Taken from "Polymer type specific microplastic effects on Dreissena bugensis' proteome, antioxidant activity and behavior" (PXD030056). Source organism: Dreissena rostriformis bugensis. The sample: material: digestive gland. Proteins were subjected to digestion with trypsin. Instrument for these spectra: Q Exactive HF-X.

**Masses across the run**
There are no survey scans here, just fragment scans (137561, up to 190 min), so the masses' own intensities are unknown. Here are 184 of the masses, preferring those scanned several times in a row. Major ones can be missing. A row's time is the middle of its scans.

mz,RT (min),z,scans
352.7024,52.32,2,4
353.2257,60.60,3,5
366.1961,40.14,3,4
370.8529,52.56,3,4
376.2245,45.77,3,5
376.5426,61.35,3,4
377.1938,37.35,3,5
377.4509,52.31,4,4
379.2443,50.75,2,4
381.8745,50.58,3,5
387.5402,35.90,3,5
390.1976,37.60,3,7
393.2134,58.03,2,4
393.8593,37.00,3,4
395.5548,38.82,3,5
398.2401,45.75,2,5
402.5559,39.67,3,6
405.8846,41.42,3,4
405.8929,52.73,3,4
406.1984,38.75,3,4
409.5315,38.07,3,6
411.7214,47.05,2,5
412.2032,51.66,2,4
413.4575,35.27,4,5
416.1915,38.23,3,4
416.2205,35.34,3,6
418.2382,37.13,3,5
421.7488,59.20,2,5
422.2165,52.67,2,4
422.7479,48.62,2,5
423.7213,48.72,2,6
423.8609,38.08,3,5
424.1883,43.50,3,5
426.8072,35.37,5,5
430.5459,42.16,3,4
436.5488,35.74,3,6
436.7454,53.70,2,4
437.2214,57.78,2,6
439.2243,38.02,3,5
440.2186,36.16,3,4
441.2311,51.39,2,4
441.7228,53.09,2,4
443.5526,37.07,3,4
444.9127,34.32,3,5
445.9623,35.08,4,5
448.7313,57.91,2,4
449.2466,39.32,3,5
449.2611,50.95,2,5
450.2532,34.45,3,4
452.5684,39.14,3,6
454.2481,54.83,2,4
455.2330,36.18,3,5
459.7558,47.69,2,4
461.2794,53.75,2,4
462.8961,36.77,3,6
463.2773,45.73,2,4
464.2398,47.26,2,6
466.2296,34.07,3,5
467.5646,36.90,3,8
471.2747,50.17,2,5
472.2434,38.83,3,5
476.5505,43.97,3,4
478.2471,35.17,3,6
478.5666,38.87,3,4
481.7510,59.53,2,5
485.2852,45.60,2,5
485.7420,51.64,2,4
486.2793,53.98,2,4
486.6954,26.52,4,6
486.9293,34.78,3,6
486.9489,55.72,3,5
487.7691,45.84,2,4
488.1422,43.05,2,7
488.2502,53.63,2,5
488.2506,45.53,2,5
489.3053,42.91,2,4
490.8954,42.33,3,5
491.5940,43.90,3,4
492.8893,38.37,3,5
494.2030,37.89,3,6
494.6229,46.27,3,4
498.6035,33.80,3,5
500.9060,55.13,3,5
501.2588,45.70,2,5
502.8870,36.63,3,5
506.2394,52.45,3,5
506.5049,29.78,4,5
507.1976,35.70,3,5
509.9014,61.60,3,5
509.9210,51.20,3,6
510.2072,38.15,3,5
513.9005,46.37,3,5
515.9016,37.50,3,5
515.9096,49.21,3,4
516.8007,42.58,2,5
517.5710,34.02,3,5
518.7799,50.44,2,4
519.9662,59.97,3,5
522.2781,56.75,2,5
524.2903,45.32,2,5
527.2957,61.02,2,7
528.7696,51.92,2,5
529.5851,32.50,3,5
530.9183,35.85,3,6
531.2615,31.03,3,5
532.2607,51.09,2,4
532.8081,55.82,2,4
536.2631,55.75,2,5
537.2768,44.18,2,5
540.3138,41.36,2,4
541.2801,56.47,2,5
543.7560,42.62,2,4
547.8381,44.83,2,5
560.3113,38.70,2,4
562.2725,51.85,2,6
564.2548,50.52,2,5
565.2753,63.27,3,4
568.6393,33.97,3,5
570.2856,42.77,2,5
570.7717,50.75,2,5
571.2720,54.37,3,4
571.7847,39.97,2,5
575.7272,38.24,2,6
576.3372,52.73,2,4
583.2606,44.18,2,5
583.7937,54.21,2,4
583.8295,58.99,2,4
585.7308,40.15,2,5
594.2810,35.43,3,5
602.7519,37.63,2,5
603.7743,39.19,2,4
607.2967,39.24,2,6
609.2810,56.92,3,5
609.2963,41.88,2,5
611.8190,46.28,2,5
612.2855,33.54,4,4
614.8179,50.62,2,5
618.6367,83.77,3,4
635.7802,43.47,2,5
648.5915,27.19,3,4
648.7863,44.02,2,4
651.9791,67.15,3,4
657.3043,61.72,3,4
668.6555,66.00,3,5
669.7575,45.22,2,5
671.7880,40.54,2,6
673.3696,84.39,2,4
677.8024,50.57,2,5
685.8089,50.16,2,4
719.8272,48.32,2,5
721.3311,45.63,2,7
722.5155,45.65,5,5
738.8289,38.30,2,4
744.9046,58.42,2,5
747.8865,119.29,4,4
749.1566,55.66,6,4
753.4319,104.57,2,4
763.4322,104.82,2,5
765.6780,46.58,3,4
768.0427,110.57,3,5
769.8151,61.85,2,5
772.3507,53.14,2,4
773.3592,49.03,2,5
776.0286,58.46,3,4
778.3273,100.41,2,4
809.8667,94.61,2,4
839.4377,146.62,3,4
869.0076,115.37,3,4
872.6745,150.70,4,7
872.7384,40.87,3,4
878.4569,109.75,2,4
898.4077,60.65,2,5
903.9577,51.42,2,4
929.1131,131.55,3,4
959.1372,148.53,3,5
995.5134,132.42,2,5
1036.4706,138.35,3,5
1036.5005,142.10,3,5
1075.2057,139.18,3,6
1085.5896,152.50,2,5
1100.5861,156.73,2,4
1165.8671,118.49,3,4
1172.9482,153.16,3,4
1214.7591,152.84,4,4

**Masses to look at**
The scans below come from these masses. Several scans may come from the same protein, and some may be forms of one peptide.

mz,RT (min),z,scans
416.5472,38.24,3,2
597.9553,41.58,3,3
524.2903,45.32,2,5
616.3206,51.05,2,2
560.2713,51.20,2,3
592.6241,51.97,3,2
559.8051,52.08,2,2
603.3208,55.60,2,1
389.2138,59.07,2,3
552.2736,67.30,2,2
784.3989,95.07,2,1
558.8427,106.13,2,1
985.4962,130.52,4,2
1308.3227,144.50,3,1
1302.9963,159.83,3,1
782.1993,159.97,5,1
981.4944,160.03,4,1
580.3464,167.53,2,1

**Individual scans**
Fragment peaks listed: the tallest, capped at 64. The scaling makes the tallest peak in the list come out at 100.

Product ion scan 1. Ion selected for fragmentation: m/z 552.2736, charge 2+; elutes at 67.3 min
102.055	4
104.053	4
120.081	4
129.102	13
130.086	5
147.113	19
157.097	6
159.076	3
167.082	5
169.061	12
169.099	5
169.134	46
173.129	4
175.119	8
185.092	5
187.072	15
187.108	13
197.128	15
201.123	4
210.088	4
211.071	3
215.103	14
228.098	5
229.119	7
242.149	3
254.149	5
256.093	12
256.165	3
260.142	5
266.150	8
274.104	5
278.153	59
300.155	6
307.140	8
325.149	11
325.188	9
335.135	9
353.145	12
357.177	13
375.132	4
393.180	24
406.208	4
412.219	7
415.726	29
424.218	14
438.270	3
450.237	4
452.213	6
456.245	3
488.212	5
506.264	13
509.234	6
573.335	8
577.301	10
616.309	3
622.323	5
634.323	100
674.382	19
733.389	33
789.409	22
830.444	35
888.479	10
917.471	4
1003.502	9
Peak annotations: 147.11 [y1] | 278.15 [y2] | 393.18 [y3] | 506.26 [y4] | 577.30 [y5] | 634.32 [y6] | 733.39 [y7] | 830.44 [y8] | 415.73 [y8^2+] | 917.47 [y9] | 187.07 [b2] | 274.10 [b3] | 129.10 [y1-18] | 130.09 [y1-17] | 260.14 [y2-18] | 616.31 [y6-18] | 450.24 [y9-18^2+] | 169.06 [b2-18] | 256.09 [b3-18] | 353.15 [b4-18] | 452.21 [b5-18] | 509.23 [b6-18] | 102.06 [a1] | 159.08 [a2] | 157.10 [int VG] | 167.08 [int SP-18] | 169.13 [int PV-28] | 185.09 [int SP] | 197.13 [int PV] | 201.12 [int ID-28] | 229.12 [int ID] | 242.15 [int GAI] | 254.15 [int PVG] | 300.16 [int AID] | 325.19 [int PVGA] | 357.18 [int GAID] | 438.27 [int PVGAI] | 104.05 [imm M]
Suggested sequence: EGSPVGAIDMK (99%)
Protein: Citrate synthase (DPMN_018783, A0A9D4NHY0, Dreissena polymorpha)

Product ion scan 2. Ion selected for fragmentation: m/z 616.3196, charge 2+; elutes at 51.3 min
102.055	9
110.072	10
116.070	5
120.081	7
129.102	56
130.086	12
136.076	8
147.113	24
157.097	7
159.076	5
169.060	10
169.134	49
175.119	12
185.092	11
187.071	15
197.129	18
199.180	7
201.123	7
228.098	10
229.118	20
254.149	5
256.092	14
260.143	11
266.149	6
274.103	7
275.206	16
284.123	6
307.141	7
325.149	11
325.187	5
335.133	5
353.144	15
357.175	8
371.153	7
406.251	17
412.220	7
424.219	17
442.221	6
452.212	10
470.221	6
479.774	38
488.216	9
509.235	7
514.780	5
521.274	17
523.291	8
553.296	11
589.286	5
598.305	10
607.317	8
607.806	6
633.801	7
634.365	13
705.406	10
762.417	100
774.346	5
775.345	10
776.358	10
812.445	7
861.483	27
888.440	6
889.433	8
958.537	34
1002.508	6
Relative to scan 1, the neutral mass is about 128.09 Da heavier. Shared peaks include scan 1's b2, b3 and y1. Moved by the same mass: scan 1's y2 to 406.25 (y3 here), y3 to 521.27 (y4 here), y4 to 634.37 (y5 here), y5 to 705.41 (y6 here), y6 to 762.42 (y7 here).
Peak annotations: 147.11 [y1] | 275.21 [y2] | 406.25 [y3] | 521.27 [y4] | 634.37 [y5] | 705.41 [y6] | 762.42 [y7] | 861.48 [y8] | 958.54 [y9] | 479.77 [y9^2+] | 523.29 [y10^2+] | 187.07 [b2] | 274.10 [b3] | 371.15 [b4] | 470.22 [b5] | 129.10 [y1-18] | 130.09 [y1-17] | 514.78 [y10-17^2+] | 169.06 [b2-18] | 256.09 [b3-18] | 353.14 [b4-18] | 452.21 [b5-18] | 509.24 [b6-18] | 102.06 [a1] | 159.08 [a2] | 607.32 [precursor-18^2+] | 607.81 [precursor-17^2+] | 157.10 [int VG] | 169.13 [int PV-28] | 185.09 [int SP] | 197.13 [int PV] | 201.12 [int ID-28] | 229.12 [int ID] | 254.15 [int PVG] | 260.14 [int MK] | 325.19 [int PVGA] | 357.18 [int GAID] | 553.30 [int PVGAID]
Suggested sequence: EGSPVGAIDMKK (99%)
Protein: Citrate synthase (DPMN_018783, A0A9D4NHY0, Dreissena polymorpha)

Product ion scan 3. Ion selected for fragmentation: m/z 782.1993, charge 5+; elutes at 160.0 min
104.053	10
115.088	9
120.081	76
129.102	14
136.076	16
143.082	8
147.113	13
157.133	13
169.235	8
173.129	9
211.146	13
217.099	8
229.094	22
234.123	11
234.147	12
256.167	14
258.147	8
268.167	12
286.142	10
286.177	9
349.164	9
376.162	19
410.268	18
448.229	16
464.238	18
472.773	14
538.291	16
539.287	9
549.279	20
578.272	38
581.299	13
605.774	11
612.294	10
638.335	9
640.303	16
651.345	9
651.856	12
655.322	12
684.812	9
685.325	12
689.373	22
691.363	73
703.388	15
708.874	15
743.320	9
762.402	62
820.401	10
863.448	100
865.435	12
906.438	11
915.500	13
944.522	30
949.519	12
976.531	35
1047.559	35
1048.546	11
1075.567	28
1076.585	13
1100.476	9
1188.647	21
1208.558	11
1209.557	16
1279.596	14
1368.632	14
Peak annotations: 147.11 [y1] | 234.15 [y2] | 464.24 [y4] | 578.27 [y5] | 691.36 [y6] | 762.40 [y7] | 863.45 [y8] | 976.53 [y9] | 1047.56 [y10] | 143.08 [b2] | 256.17 [b3] | 703.39 [b7] | 944.52 [b9] | 472.77 [b9^2+] | 1075.57 [b10] | 538.29 [b10^2+] | 1188.65 [b11] | 651.86 [b12^2+] | 708.87 [b13^2+] | 129.10 [y1-18] | 865.44 [b16-18^2+] | 115.09 [a2] | 211.15 [int IP] | 229.09 [int NN] | 268.17 [int AIT-18] | 286.18 [int AIT] | 349.16 [int PNH] | 376.16 [int NNF] | 448.23 [int PNHV] | 549.28 [int PSNLH] | 689.37 [int PNHVIQ] | 104.05 [imm M] | 120.08 [imm F]
Suggested sequence: AAIPNHVIQMLNNFPSNLHPMSQFSAAITALNTESK (90%)
Protein: Citrate synthase (DPMN_018783, A0A9D4NHY0, Dreissena polymorpha)

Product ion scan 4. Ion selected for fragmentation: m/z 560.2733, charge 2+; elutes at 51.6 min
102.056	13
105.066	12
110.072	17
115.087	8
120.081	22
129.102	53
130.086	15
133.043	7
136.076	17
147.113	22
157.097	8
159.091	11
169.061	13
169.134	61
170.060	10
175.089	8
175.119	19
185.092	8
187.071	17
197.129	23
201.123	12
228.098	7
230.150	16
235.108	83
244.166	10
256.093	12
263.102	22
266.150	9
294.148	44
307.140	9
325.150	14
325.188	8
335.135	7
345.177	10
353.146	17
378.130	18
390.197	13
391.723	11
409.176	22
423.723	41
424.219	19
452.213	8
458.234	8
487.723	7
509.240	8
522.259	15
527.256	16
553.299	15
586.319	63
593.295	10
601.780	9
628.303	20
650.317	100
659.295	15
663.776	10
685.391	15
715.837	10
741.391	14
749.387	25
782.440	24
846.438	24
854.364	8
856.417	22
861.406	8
Relative to scan 1, the neutral mass is about 16.00 Da heavier. The peaks in common include scan 1's b2 and y1. Shifted by that mass: that scan's y2 to 294.15, y3 to 409.18, y4 to 522.26, y5 to 593.30, y6 to 650.32.
Peak annotations: 147.11 [y1] | 294.15 [y2] | 409.18 [y3] | 522.26 [y4] | 593.30 [y5] | 650.32 [y6] | 749.39 [y7] | 846.44 [y8] | 423.72 [y8^2+] | 187.07 [b2] | 129.10 [y1-18] | 130.09 [y1-17] | 230.15 [y2-64] | 345.18 [y3-64] | 586.32 [y6-64] | 685.39 [y7-64] | 782.44 [y8-64] | 391.72 [y8-64^2+] | 458.23 [y9-18^2+] | 169.06 [b2-18] | 256.09 [b3-18] | 353.15 [b4-18] | 452.21 [b5-18] | 509.24 [b6-18] | 102.06 [a1] | 325.19 [int PVGA] | 553.30 [int PVGAID]
Suggested sequence: EGSPVGAIDM(+15.99)K (99%)
Protein: Citrate synthase (DPMN_018783, A0A9D4NHY0, Dreissena polymorpha)

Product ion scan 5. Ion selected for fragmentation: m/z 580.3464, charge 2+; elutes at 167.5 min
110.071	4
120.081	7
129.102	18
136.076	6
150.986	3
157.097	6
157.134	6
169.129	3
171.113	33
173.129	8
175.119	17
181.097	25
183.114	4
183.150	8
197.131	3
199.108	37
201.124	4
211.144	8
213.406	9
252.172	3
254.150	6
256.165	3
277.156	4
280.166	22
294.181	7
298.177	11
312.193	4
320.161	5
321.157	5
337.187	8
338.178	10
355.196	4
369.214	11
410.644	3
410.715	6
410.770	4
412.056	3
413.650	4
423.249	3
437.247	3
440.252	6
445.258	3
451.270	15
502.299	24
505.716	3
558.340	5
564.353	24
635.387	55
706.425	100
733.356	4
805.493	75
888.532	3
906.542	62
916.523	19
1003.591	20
Peak annotations: 175.12 [y1] | 338.18 [y2] | 451.27 [y3] | 564.35 [y4] | 635.39 [y5] | 706.43 [y6] | 805.49 [y7] | 906.54 [y8] | 1003.59 [y9] | 502.30 [y9^2+] | 157.10 [b1] | 254.15 [b2] | 355.20 [b3] | 321.16 [y2-17] | 888.53 [y8-18] | 445.26 [y8-17^2+] | 337.19 [b3-18] | 129.10 [a1] | 171.11 [int VA] | 173.13 [int TV-28] | 181.10 [int PT-18] | 183.11 [int TV-18] | 199.11 [int PT] | 201.12 [int TV] | 256.17 [int AAI] | 277.16 [int IY] | 280.17 [int PTV-18] | 298.18 [int PTV] | 369.21 [int PTVA] | 440.25 [int PTVAA] | 136.08 [imm Y]
Suggested sequence: (+43.01)-LPTVAAIIYR (85%)
Protein: Citrate synthase (DPMN_018783, A0A9D4NHY0, Dreissena polymorpha)

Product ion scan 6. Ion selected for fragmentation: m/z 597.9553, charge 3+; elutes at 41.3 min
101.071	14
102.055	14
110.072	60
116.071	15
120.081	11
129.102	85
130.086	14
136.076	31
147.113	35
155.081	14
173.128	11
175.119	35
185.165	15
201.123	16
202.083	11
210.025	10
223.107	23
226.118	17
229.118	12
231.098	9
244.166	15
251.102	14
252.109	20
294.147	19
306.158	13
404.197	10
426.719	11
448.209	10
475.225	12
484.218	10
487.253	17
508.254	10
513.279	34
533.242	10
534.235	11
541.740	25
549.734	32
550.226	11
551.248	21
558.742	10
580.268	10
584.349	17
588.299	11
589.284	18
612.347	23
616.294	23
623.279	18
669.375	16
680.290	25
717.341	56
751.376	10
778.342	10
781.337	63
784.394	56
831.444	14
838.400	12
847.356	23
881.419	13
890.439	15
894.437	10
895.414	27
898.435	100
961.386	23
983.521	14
Peak annotations: 147.11 [y1] | 294.15 [y2] | 551.25 [y4] | 680.29 [y5] | 781.34 [y6] | 513.28 [b4] | 612.35 [b5] | 669.38 [b6] | 784.39 [b7] | 898.44 [b8] | 129.10 [y1-18] | 130.09 [y1-17] | 404.20 [y3-18] | 487.25 [y4-64] | 533.24 [y4-18] | 616.29 [y5-64] | 717.34 [y6-64] | 120.08 [b2-17^2+] | 881.42 [b8-17] | 584.35 [a5] | 101.07 [imm Q] | 102.06 [imm E]
Suggested sequence: VREQVGDNITEQ(+0.98)QM(+15.99)K (85%); or VREQVGDNITEQQ(+0.98)M(+15.99)K (15%)
Protein: Citrate synthase (DPMN_018783, A0A9D4NHY0, Dreissena polymorpha)

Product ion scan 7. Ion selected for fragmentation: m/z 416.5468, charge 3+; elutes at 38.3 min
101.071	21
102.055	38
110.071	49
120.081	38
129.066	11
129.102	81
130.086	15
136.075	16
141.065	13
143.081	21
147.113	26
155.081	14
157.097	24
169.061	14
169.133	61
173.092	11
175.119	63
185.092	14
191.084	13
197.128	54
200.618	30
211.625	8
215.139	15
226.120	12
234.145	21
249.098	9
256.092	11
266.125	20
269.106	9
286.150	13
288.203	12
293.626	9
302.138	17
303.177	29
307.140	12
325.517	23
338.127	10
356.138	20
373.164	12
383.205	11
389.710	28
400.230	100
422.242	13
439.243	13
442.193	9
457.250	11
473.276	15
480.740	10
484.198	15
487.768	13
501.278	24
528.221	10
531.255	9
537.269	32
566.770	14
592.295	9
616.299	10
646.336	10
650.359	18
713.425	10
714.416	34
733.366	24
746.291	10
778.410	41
Against scan 2, this peptide measures about 15.99 Da heavier. Recurring here: that scan's y1. Moved by the same mass, divided by the ion's charge: scan 2's y3 to 422.24, y4 to 537.27, y5 to 650.36, y7 to 778.41, y9^2+ to 487.77.
Peak annotations: 147.11 [y1] | 422.24 [y3] | 211.63 [y3^2+] | 537.27 [y4] | 650.36 [y5] | 778.41 [y7] | 389.71 [y7^2+] | 439.24 [y8^2+] | 487.77 [y9^2+] | 325.52 [y9^3+] | 129.10 [y1-18] | 130.09 [y1-17] | 714.42 [y7-64] | 169.06 [b2-18] | 256.09 [b3-18] | 102.06 [a1]
Suggested sequence: EGSPVGAIDM(+15.99)KK (99%)
Protein: Citrate synthase (DPMN_018783, A0A9D4NHY0, Dreissena polymorpha)

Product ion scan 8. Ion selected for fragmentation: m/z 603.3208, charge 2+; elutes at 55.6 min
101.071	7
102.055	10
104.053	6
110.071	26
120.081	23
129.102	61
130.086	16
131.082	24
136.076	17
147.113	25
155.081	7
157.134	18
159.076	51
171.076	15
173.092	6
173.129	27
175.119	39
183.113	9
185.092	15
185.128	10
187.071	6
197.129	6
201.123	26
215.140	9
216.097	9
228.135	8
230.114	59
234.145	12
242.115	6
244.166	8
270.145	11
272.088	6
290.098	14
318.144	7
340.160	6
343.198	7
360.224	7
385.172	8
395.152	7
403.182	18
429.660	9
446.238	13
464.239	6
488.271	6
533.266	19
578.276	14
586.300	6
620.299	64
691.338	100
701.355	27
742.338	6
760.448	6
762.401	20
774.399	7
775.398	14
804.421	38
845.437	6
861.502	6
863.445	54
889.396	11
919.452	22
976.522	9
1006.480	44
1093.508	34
Relative to scan 3, this peptide measures about 2701.33 Da lighter. Shared peaks include that scan's y1, y2, y4, y5, y7, y8 and y9.
Peak annotations: 147.11 [y1] | 234.15 [y2] | 464.24 [y4] | 578.28 [y5] | 762.40 [y7] | 863.45 [y8] | 976.52 [y9] | 159.08 [b2] | 230.11 [b3] | 343.20 [b4] | 129.10 [y1-18] | 130.09 [y1-17] | 845.44 [y8-18] | 131.08 [a2] | 102.06 [imm E]
Suggested sequence: SAAITALNTESK (99%)
Protein: Citrate synthase (DPMN_018783, A0A9D4NHY0, Dreissena polymorpha)

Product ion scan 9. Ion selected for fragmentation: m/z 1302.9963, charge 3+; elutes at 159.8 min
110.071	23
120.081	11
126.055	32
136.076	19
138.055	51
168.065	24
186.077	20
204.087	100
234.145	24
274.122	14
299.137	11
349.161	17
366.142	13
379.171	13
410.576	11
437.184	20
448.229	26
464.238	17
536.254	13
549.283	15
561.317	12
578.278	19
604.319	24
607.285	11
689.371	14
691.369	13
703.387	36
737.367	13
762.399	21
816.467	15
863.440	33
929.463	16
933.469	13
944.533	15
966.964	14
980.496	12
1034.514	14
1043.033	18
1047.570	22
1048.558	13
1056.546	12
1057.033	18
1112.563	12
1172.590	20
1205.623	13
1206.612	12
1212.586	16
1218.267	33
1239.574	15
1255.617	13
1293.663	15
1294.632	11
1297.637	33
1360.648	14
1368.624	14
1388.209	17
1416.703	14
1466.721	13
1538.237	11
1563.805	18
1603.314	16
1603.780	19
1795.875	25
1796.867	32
Same neutral mass as scan 3, at another charge and at about the same time. The peaks in common include that scan's b9, y2, y4, y5, y6, y7, y8 and y10.
Peak annotations: 234.15 [y2] | 464.24 [y4] | 578.28 [y5] | 691.37 [y6] | 762.40 [y7] | 863.44 [y8] | 1047.57 [y10] | 1205.62 [y12] | 1795.88 [y17] | 966.96 [y18^2+] | 1172.59 [y22^2+] | 1416.70 [y26^2+] | 604.32 [b6] | 703.39 [b7] | 816.47 [b8] | 944.53 [b9] | 1563.81 [b14] | 1056.55 [b19^2+] | 1294.63 [y24-17^2+] | 299.14 [int PSN] | 349.16 [int PNH] | 448.23 [int PNHV] | 561.32 [int PNHVI] | 689.37 [int PNHVIQ] | 110.07 [imm H] | 120.08 [imm F] | 1796.87 [y17 M+1]
Suggested sequence: AAIPNHVIQMLNNFPSNLHPMSQFSAAITALNTESK (90%)
Protein: Citrate synthase (DPMN_018783, A0A9D4NHY0, Dreissena polymorpha)

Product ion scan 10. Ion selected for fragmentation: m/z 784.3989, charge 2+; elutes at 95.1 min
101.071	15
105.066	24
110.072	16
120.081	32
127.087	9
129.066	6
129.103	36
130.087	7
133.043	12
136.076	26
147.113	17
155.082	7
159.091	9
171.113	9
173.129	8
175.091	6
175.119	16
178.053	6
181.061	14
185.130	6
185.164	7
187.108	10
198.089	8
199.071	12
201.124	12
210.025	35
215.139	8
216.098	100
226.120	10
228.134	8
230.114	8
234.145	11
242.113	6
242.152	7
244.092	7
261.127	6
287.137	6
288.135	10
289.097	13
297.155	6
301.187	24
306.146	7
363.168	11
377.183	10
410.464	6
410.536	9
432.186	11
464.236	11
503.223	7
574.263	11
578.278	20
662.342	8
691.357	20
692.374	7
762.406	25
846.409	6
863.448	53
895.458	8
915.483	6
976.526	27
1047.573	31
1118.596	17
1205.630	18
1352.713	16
Against scan 8, the neutral mass is about 362.16 Da heavier. Recurring here: scan 8's y1, y2, y4, y5, y7, y8 and y9.
Peak annotations: 147.11 [y1] | 234.15 [y2] | 464.24 [y4] | 578.28 [y5] | 691.36 [y6] | 762.41 [y7] | 863.45 [y8] | 976.53 [y9] | 1047.57 [y10] | 1118.60 [y11] | 1352.71 [y13] | 216.10 [b2] | 363.17 [b3] | 1205.63 [b12] | 129.10 [y1-18] | 130.09 [y1-17] | 846.41 [y8-17] | 198.09 [b2-18] | 199.07 [b2-17] | 432.19 [b4-18] | 503.22 [b5-18] | 574.26 [b6-18] | 185.13 [int AI] | 215.14 [int IT] | 228.13 [int LN] | 230.11 [int SAA] | 288.14 [int FSA-18] | 306.15 [int FSA] | 377.18 [int FSAA] | 101.07 [imm Q] | 120.08 [imm F]
Suggested sequence: SQFSAAITALNTESK (99%)
Protein: Citrate synthase (DPMN_018783, A0A9D4NHY0, Dreissena polymorpha)

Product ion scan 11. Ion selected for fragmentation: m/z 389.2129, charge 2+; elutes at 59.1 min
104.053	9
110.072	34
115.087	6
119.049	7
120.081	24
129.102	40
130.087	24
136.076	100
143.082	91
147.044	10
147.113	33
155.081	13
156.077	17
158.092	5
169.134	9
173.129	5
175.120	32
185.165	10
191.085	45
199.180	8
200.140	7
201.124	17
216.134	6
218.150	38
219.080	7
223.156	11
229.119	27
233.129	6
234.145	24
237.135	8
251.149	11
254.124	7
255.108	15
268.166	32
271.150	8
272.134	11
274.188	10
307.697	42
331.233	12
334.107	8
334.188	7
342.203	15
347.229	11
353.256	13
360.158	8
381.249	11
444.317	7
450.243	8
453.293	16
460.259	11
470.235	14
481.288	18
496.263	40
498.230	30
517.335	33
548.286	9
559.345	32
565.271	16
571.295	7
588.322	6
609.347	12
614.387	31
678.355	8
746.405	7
Peak annotations: 147.11 [y1] | 218.15 [y2] | 331.23 [y3] | 444.32 [y4] | 559.35 [y5] | 219.08 [b2] | 334.11 [b3] | 129.10 [y1-18] | 130.09 [y1-17] | 200.14 [y2-18] | 201.12 [y2-17] | 191.09 [a2] | 104.05 [imm M]
Suggested sequence: SMDLIAK (99%)
Protein: Citrate synthase (DPMN_018783, A0A9D4NHY0, Dreissena polymorpha)

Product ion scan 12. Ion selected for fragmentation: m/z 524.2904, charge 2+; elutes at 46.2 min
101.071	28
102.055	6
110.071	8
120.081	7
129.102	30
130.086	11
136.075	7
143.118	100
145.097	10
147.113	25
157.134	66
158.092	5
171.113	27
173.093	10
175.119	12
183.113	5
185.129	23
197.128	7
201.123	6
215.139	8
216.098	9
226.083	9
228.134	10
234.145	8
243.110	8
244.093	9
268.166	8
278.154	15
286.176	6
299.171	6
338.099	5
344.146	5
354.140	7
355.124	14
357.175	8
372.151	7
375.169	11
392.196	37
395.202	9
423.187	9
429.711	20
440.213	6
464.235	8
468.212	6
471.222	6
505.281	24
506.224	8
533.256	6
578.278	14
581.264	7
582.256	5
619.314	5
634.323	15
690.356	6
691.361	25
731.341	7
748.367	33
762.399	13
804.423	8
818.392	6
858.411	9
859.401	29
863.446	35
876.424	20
Compared with scan 8, the neutral mass is about 158.06 Da lighter. The peaks in common include that scan's y1, y2, y4, y5, y7 and y8.
Peak annotations: 147.11 [y1] | 234.15 [y2] | 464.24 [y4] | 578.28 [y5] | 691.36 [y6] | 762.40 [y7] | 863.45 [y8] | 185.13 [b2] | 286.18 [b3] | 129.10 [y1-18] | 130.09 [y1-17] | 268.17 [b3-18] | 157.13 [a2] | 299.17 [int ALN] | 102.06 [imm E]
Suggested sequence: AITALNTESK (99%)
Protein: Citrate synthase (DPMN_018783, A0A9D4NHY0, Dreissena polymorpha)

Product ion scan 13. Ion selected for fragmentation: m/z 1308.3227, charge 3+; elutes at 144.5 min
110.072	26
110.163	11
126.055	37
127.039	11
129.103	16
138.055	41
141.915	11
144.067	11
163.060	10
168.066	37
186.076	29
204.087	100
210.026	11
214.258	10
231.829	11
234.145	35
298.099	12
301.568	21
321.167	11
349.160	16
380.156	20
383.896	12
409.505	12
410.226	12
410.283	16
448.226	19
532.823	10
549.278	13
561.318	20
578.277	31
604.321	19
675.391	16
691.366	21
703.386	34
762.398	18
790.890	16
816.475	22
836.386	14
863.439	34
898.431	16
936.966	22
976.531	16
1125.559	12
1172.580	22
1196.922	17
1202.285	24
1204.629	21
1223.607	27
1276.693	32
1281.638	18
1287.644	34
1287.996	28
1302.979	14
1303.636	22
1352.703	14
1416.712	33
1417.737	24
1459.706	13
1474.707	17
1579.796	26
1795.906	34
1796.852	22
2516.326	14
Against scan 9, the neutral mass is about 15.98 Da heavier. The peaks in common include scan 9's y2, y5, y6, y7, y8, y17, y22^2+ and y26^2+. Moved by the same mass: scan 9's b14 to 1579.80.
Peak annotations: 234.15 [y2] | 578.28 [y5] | 691.37 [y6] | 762.40 [y7] | 863.44 [y8] | 976.53 [y9] | 1352.70 [y13] | 1795.91 [y17] | 898.43 [y17^2+] | 1172.58 [y22^2+] | 1416.71 [y26^2+] | 604.32 [b6] | 703.39 [b7] | 816.48 [b8] | 1204.63 [b11] | 1579.80 [b14] | 129.10 [y1-18] | 675.39 [a7] | 349.16 [int PNH] | 549.28 [int PSNLH] | 110.07 [imm H]
Suggested sequence: AAIPNHVIQM(+15.99)LNNFPSNLHPMSQFSAAITALNTESK (90%)
Protein: Citrate synthase (DPMN_018783, A0A9D4NHY0, Dreissena polymorpha)

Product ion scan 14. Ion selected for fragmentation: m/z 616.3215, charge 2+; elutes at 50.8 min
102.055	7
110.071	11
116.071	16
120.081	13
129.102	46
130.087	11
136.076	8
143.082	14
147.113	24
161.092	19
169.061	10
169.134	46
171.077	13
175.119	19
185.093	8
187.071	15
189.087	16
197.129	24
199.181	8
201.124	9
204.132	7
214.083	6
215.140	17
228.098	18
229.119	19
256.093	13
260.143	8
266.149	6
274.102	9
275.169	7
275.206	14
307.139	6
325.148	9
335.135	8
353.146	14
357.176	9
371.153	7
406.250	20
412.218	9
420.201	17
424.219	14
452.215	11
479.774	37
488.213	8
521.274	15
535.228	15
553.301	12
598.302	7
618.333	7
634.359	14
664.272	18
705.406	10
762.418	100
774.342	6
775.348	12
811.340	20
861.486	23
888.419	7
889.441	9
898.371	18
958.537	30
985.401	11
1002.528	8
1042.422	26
Same precursor as scan 2 and at about the same time. The peaks in common include scan 2's y2, y3, y4, y5, y7, y8, y9 and y9^2+.
Peak annotations: 147.11 [y1] | 275.21 [y2] | 406.25 [y3] | 521.27 [y4] | 634.36 [y5] | 762.42 [y7] | 861.49 [y8] | 958.54 [y9] | 479.77 [y9^2+] | 187.07 [b2] | 274.10 [b3] | 371.15 [b4] | 129.10 [y1-18] | 130.09 [y1-17] | 169.06 [b2-18] | 256.09 [b3-18] | 353.15 [b4-18] | 452.22 [b5-18] | 102.06 [a1] | 357.18 [int GAID] | 553.30 [int PVGAID]
Suggested sequence: EGSPVGAIDMKK (99%)
Protein: Citrate synthase (DPMN_018783, A0A9D4NHY0, Dreissena polymorpha)

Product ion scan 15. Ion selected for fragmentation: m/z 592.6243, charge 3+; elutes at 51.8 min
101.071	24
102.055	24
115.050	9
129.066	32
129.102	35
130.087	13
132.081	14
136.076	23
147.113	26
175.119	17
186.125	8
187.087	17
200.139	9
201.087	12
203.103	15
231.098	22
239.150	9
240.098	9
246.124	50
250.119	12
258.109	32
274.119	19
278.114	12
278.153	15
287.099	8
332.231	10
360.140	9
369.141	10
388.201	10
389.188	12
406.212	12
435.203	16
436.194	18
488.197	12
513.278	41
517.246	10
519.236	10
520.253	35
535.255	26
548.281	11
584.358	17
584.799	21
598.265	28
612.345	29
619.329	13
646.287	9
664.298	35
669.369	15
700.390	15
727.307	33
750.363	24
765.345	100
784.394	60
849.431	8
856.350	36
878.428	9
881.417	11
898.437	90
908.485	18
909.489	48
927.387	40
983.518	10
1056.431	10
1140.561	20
Relative to scan 6, this peptide measures about 15.99 Da lighter. The peaks in common include scan 6's b4, b5, b6, b7, b8 and y1. Moved by the same mass: scan 6's y2 to 278.15, y4 to 535.26, y5 to 664.30, y6 to 765.35.
Peak annotations: 147.11 [y1] | 278.15 [y2] | 406.21 [y3] | 535.26 [y4] | 664.30 [y5] | 765.35 [y6] | 878.43 [y7] | 513.28 [b4] | 612.35 [b5] | 669.37 [b6] | 784.39 [b7] | 898.44 [b8] | 129.10 [y1-18] | 130.09 [y1-17] | 388.20 [y3-18] | 389.19 [y3-17] | 517.25 [y4-18] | 646.29 [y5-18] | 239.15 [b2-17] | 881.42 [b8-17] | 287.10 [int GDN] | 360.14 [int TEQ(+0.98)] | 488.20 [int TEQ(+0.98)Q] | 101.07 [imm Q] | 102.06 [imm E]
Suggested sequence: VREQVGDNITEQ(+0.98)QMK (99%)
Protein: Citrate synthase (DPMN_018783, A0A9D4NHY0, Dreissena polymorpha)

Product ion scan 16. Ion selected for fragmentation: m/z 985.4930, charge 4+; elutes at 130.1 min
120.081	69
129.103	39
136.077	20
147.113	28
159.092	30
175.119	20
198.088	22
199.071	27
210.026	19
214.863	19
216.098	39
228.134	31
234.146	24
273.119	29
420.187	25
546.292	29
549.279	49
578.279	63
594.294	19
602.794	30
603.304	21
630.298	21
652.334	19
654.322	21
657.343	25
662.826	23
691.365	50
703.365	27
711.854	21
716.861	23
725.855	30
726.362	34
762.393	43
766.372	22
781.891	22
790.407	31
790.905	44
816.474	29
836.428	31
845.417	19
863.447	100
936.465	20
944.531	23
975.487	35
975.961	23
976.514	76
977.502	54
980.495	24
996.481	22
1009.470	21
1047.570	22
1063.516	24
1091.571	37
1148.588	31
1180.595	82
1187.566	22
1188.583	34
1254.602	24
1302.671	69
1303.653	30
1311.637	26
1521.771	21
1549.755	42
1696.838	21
Against scan 13, the neutral mass is about 16.00 Da heavier. Recurring here: that scan's b8, y2, y5, y6, y7 and y8. Shifted by that mass, divided by the ion's charge: that scan's y22^2+ to 1180.60.
Peak annotations: 147.11 [y1] | 234.15 [y2] | 578.28 [y5] | 691.37 [y6] | 762.39 [y7] | 863.45 [y8] | 1047.57 [y10] | 1180.60 [y22^2+] | 816.47 [b8] | 944.53 [b9] | 1091.57 [b10] | 546.29 [b10^2+] | 790.41 [b14^2+] | 129.10 [y1-18] | 1696.84 [y16-18] | 1148.59 [y22-64^2+] | 781.89 [b14-17^2+] | 549.28 [int PSNLH] | 120.08 [imm F] | 790.91 [b14^2+ M+1]
Suggested sequence: AAIPNHVIQM(+15.99)LNNFPSNLHPM(+15.99)SQFSAAITALNTESK (90%)
Protein: Citrate synthase (DPMN_018783, A0A9D4NHY0, Dreissena polymorpha)

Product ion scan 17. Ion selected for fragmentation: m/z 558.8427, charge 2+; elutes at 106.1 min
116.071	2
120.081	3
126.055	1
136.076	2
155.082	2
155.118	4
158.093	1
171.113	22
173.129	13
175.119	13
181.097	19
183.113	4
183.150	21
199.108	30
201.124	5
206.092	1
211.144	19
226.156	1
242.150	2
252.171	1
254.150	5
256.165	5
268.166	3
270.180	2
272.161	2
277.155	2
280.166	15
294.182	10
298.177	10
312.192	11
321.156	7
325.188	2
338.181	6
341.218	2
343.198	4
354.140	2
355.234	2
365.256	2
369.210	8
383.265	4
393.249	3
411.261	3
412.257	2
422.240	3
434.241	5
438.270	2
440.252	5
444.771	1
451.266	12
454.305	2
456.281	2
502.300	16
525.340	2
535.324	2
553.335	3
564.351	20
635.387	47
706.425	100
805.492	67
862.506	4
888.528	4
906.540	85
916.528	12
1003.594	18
Against scan 5, this peptide measures about 43.01 Da lighter. Recurring here: scan 5's y3, y4, y5, y6, y7, y8, y9 and y9^2+. Shifted by that mass: scan 5's b2 to 211.14, b3 to 312.19.
Peak annotations: 175.12 [y1] | 338.18 [y2] | 451.27 [y3] | 564.35 [y4] | 635.39 [y5] | 706.43 [y6] | 805.49 [y7] | 906.54 [y8] | 1003.59 [y9] | 502.30 [y9^2+] | 211.14 [b2] | 312.19 [b3] | 411.26 [b4] | 553.34 [b6] | 158.09 [y1-17] | 321.16 [y2-17] | 434.24 [y3-17] | 888.53 [y8-18] | 444.77 [y8-18^2+] | 294.18 [b3-18] | 393.25 [b4-18] | 535.32 [b6-18] | 183.15 [a2] | 383.27 [a4] | 525.34 [a6] | 171.11 [int VA] | 173.13 [int TV-28] | 181.10 [int PT-18] | 183.11 [int TV-18] | 199.11 [int PT] | 201.12 [int TV] | 242.15 [int VAA] | 254.15 [int TVA-18] | 256.17 [int AAI] | 272.16 [int TVA] | 277.16 [int IY] | 280.17 [int PTV-18] | 298.18 [int PTV] | 343.20 [int TVAA] | 355.23 [int VAAI] | 369.21 [int PTVA] | 440.25 [int PTVAA] | 136.08 [imm Y]
Suggested sequence: LPTVAAIIYR (99%)
Protein: Citrate synthase (DPMN_018783, A0A9D4NHY0, Dreissena polymorpha)

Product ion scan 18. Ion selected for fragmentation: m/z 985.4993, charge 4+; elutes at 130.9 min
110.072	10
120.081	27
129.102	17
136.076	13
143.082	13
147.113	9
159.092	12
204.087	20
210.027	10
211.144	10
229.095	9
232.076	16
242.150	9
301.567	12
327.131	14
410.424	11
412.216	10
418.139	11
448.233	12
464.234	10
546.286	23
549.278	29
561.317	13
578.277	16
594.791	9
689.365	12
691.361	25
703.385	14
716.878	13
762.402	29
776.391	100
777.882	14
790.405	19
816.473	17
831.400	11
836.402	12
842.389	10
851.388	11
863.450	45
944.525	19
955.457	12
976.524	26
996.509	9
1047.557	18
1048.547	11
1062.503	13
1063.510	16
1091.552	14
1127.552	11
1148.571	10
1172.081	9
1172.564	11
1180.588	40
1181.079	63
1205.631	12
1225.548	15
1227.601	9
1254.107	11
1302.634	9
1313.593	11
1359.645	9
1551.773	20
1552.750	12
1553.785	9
The same precursor as scan 16. Recurring here: scan 16's b14^2+, y1, y5, y6, y7, y8, y10 and y22^2+.
Peak annotations: 147.11 [y1] | 464.23 [y4] | 578.28 [y5] | 691.36 [y6] | 762.40 [y7] | 863.45 [y8] | 976.52 [y9] | 1047.56 [y10] | 1205.63 [y12] | 1180.59 [y22^2+] | 1254.11 [y23^2+] | 836.40 [y23^3+] | 143.08 [b2] | 703.39 [b7] | 816.47 [b8] | 944.53 [b9] | 1091.55 [b10] | 546.29 [b10^2+] | 716.88 [b13^2+] | 790.41 [b14^2+] | 129.10 [y1-18] | 1172.08 [y22-17^2+] | 1302.63 [y24-17^2+] | 1359.65 [y25-17^2+] | 211.14 [int IP] | 229.10 [int NN] | 242.15 [int IQ] | 412.22 [int PSNL] | 448.23 [int PNHV] | 549.28 [int PSNLH] | 561.32 [int PNHVI] | 110.07 [imm H] | 120.08 [imm F]
Suggested sequence: AAIPNHVIQM(+15.99)LNNFPSNLHPM(+15.99)SQFSAAITALNTESK (90%)
Protein: Citrate synthase (DPMN_018783, A0A9D4NHY0, Dreissena polymorpha)

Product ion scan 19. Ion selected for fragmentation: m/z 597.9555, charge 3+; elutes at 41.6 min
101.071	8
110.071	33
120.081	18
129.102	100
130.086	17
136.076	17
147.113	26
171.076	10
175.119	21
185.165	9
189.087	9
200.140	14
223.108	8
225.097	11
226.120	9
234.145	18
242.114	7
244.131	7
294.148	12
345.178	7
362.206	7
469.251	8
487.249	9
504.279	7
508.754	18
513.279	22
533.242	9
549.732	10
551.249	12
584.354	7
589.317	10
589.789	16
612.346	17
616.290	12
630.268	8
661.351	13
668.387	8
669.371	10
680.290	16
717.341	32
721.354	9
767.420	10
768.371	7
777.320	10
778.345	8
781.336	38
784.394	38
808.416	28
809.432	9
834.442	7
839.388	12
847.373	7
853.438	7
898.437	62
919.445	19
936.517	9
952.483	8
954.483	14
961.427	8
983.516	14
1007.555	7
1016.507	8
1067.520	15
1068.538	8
The same precursor as scan 6 and at about the same time. A modification may sit on another residue here, which would move the fragments between the two sites. The peaks in common include scan 6's b6, b7, b8, y1, y2, y4, y5 and y6.
Peak annotations: 147.11 [y1] | 294.15 [y2] | 551.25 [y4] | 680.29 [y5] | 781.34 [y6] | 513.28 [b4] | 612.35 [b5] | 669.37 [b6] | 784.39 [b7] | 898.44 [b8] | 129.10 [y1-18] | 130.09 [y1-17] | 487.25 [y4-64] | 533.24 [y4-18] | 616.29 [y5-64] | 717.34 [y6-64] | 120.08 [b2-17^2+] | 584.35 [a5] | 101.07 [imm Q]
Suggested sequence: VREQVGDNITEQQ(+0.98)M(+15.99)K (50%); or VREQVGDNITEQ(+0.98)QM(+15.99)K (45%)
Protein: Citrate synthase (DPMN_018783, A0A9D4NHY0, Dreissena polymorpha)

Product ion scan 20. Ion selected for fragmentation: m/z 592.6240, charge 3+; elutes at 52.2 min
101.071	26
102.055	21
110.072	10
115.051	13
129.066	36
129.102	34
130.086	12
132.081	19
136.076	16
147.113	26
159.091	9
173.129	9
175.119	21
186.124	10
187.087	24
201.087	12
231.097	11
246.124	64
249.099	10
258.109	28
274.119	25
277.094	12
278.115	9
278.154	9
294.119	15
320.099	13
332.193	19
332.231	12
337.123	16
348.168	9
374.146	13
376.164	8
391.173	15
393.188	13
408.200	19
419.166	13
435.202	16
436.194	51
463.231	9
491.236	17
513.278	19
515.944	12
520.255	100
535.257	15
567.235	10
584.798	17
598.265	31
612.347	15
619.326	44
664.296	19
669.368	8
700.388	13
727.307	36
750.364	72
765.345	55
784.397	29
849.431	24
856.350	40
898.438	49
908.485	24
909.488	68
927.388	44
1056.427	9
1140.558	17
Same precursor as scan 15 and at about the same time. The peaks in common include scan 15's b6, b7, b8, y1, y2, y4, y5 and y6.
Peak annotations: 147.11 [y1] | 278.15 [y2] | 535.26 [y4] | 664.30 [y5] | 765.35 [y6] | 513.28 [b4] | 612.35 [b5] | 669.37 [b6] | 784.40 [b7] | 898.44 [b8] | 129.10 [y1-18] | 130.09 [y1-17] | 101.07 [imm Q] | 102.06 [imm E]
Suggested sequence: VREQVGDNITEQ(+0.98)QMK (55%); or VREQVGDNITEQQ(+0.98)MK (40%)
Protein: Citrate synthase (DPMN_018783, A0A9D4NHY0, Dreissena polymorpha)

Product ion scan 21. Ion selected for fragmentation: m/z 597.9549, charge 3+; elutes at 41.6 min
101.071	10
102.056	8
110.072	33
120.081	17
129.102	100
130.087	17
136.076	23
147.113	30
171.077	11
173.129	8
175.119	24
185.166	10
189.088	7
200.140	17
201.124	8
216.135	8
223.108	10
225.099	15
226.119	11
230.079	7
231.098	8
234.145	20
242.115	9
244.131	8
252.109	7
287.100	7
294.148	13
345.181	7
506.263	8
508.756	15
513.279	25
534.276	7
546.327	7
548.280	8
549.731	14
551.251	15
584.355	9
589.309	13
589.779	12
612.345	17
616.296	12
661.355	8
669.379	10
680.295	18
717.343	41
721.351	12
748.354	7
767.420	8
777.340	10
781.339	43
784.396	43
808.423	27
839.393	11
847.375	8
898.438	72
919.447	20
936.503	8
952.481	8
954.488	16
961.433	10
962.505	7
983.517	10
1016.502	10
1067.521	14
The same precursor as scan 6 and at about the same time. A modification may sit on another residue here, which would move the fragments between the two sites. The peaks in common include that scan's b5, b7, b8, y1, y2, y4, y5 and y6.
Peak annotations: 147.11 [y1] | 294.15 [y2] | 551.25 [y4] | 680.30 [y5] | 781.34 [y6] | 513.28 [b4] | 612.35 [b5] | 784.40 [b7] | 898.44 [b8] | 506.26 [b9^2+] | 129.10 [y1-18] | 130.09 [y1-17] | 616.30 [y5-64] | 717.34 [y6-64] | 120.08 [b2-17^2+] | 548.28 [b10-17^2+] | 584.36 [a5] | 287.10 [int GDN] | 101.07 [imm Q] | 102.06 [imm E]
Suggested sequence: VREQVGDNITEQQ(+0.98)M(+15.99)K (55%); or VREQVGDNITEQ(+0.98)QM(+15.99)K (45%)
Protein: Citrate synthase (DPMN_018783, A0A9D4NHY0, Dreissena polymorpha)

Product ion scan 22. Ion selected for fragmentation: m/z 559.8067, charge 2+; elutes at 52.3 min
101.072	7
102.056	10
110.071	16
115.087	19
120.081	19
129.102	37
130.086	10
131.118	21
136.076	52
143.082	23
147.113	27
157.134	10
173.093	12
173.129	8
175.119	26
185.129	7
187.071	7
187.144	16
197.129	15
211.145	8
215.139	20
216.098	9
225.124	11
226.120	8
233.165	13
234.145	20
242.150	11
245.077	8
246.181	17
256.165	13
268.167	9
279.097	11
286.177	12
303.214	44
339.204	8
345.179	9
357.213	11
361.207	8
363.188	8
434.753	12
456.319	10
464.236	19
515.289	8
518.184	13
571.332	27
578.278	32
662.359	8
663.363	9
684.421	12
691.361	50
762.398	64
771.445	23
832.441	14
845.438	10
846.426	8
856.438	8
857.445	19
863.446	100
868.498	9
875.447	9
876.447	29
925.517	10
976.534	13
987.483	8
Relative to scan 12, the neutral mass is about 71.03 Da heavier. Shared peaks include that scan's y1, y2, y4, y5, y6, y7 and y8. Shifted by that mass: that scan's b2 to 256.17 (b3 here), b3 to 357.21 (b4 here).
Peak annotations: 147.11 [y1] | 234.15 [y2] | 363.19 [y3] | 464.24 [y4] | 578.28 [y5] | 691.36 [y6] | 762.40 [y7] | 863.45 [y8] | 976.53 [y9] | 143.08 [b2] | 256.17 [b3] | 357.21 [b4] | 129.10 [y1-18] | 130.09 [y1-17] | 345.18 [y3-18] | 845.44 [y8-18] | 846.43 [y8-17] | 339.20 [b4-18] | 115.09 [a2] | 157.13 [int AI-28] | 173.09 [int TA] | 185.13 [int AI] | 187.14 [int IT-28] | 197.13 [int IT-18] | 215.14 [int IT] | 216.10 [int NT] | 268.17 [int AIT-18] | 286.18 [int AIT] | 102.06 [imm E]
Suggested sequence: AAITALNTESK (99%)
Protein: Citrate synthase (DPMN_018783, A0A9D4NHY0, Dreissena polymorpha)

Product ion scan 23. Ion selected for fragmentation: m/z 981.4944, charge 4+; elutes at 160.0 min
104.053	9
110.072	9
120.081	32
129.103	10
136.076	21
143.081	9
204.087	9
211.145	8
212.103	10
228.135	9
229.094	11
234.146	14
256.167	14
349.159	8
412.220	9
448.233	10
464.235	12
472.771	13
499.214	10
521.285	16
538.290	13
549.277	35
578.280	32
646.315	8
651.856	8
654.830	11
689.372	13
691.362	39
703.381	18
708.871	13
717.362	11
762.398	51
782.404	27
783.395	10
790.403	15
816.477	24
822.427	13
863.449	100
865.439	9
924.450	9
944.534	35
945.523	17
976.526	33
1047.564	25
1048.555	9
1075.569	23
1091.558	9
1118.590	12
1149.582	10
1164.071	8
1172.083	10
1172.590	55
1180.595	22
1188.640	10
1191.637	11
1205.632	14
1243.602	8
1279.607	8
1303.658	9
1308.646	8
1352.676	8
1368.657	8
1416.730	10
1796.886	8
The same neutral mass as scan 13, in a different charge state, but 16 min later. A modification may sit on another residue here, which would move the fragments between the two sites. Recurring here: that scan's b7, b8, y2, y5, y6, y7, y8 and y9.
Peak annotations: 234.15 [y2] | 464.24 [y4] | 578.28 [y5] | 691.36 [y6] | 762.40 [y7] | 863.45 [y8] | 976.53 [y9] | 1047.56 [y10] | 1118.59 [y11] | 1205.63 [y12] | 1180.60 [y22^2+] | 143.08 [b2] | 256.17 [b3] | 703.38 [b7] | 816.48 [b8] | 944.53 [b9] | 472.77 [b9^2+] | 1075.57 [b10] | 538.29 [b10^2+] | 1188.64 [b11] | 651.86 [b12^2+] | 1416.73 [b13] | 708.87 [b13^2+] | 782.40 [b14^2+] | 129.10 [y1-18] | 1172.08 [y22-17^2+] | 822.43 [b15-17^2+] | 865.44 [b16-18^2+] | 211.15 [int IP] | 212.10 [int PN] | 228.14 [int LN] | 229.09 [int NN] | 349.16 [int PNH] | 412.22 [int PSNL] | 448.23 [int PNHV] | 549.28 [int PSNLH] | 689.37 [int PNHVIQ] | 104.05 [imm M] | 110.07 [imm H] | 120.08 [imm F]
Suggested sequence: AAIPNHVIQMLNNFPSNLHPM(+15.99)SQFSAAITALNTESK (99%)
Protein: Citrate synthase (DPMN_018783, A0A9D4NHY0, Dreissena polymorpha)

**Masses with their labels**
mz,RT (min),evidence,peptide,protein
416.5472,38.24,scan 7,EGSPVGAIDM(+15.99)KK,Citrate synthase (A0A9D4NHY0)
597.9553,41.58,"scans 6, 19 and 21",VREQVGDNITEQ(+0.98)QM(+15.99)K (site uncertain),Citrate synthase (A0A9D4NHY0)
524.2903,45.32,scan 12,AITALNTESK,Citrate synthase (A0A9D4NHY0)
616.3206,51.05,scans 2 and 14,EGSPVGAIDMKK,Citrate synthase (A0A9D4NHY0)
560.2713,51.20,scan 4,EGSPVGAIDM(+15.99)K,Citrate synthase (A0A9D4NHY0)
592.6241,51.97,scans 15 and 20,VREQVGDNITEQ(+0.98)QMK,Citrate synthase (A0A9D4NHY0)
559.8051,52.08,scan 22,AAITALNTESK,Citrate synthase (A0A9D4NHY0)
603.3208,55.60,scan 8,SAAITALNTESK,Citrate synthase (A0A9D4NHY0)
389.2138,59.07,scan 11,SMDLIAK,Citrate synthase (A0A9D4NHY0)
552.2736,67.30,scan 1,EGSPVGAIDMK,Citrate synthase (A0A9D4NHY0)
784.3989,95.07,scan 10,SQFSAAITALNTESK,Citrate synthase (A0A9D4NHY0)
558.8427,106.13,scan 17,LPTVAAIIYR,Citrate synthase (A0A9D4NHY0)
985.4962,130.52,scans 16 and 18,AAIPNHVIQM(+15.99)LNNFPSNLHPM(+15.99)SQFSAAITALNTESK,Citrate synthase (A0A9D4NHY0)
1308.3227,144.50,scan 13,AAIPNHVIQM(+15.99)LNNFPSNLHPMSQFSAAITALNTESK,Citrate synthase (A0A9D4NHY0)
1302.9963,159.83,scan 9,AAIPNHVIQMLNNFPSNLHPMSQFSAAITALNTESK,Citrate synthase (A0A9D4NHY0)
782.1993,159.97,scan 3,AAIPNHVIQMLNNFPSNLHPMSQFSAAITALNTESK,Citrate synthase (A0A9D4NHY0)
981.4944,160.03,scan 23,AAIPNHVIQMLNNFPSNLHPM(+15.99)SQFSAAITALNTESK,Citrate synthase (A0A9D4NHY0)
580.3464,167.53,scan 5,(+43.01)-LPTVAAIIYR,Citrate synthase (A0A9D4NHY0)

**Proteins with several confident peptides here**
- Scans 1, 2, 3, 4, 5, 6, 7, 8, 9, 10, 11, 12, 13, 14, 15, 16, 17, 18, 19, 20, 21, 22 and 23: 10 peptides of Citrate synthase (DPMN_018783, A0A9D4NHY0, Dreissena polymorpha). These scans cover residues 146-181, 203-219, 224-235 and 316-330 of its 467 residues.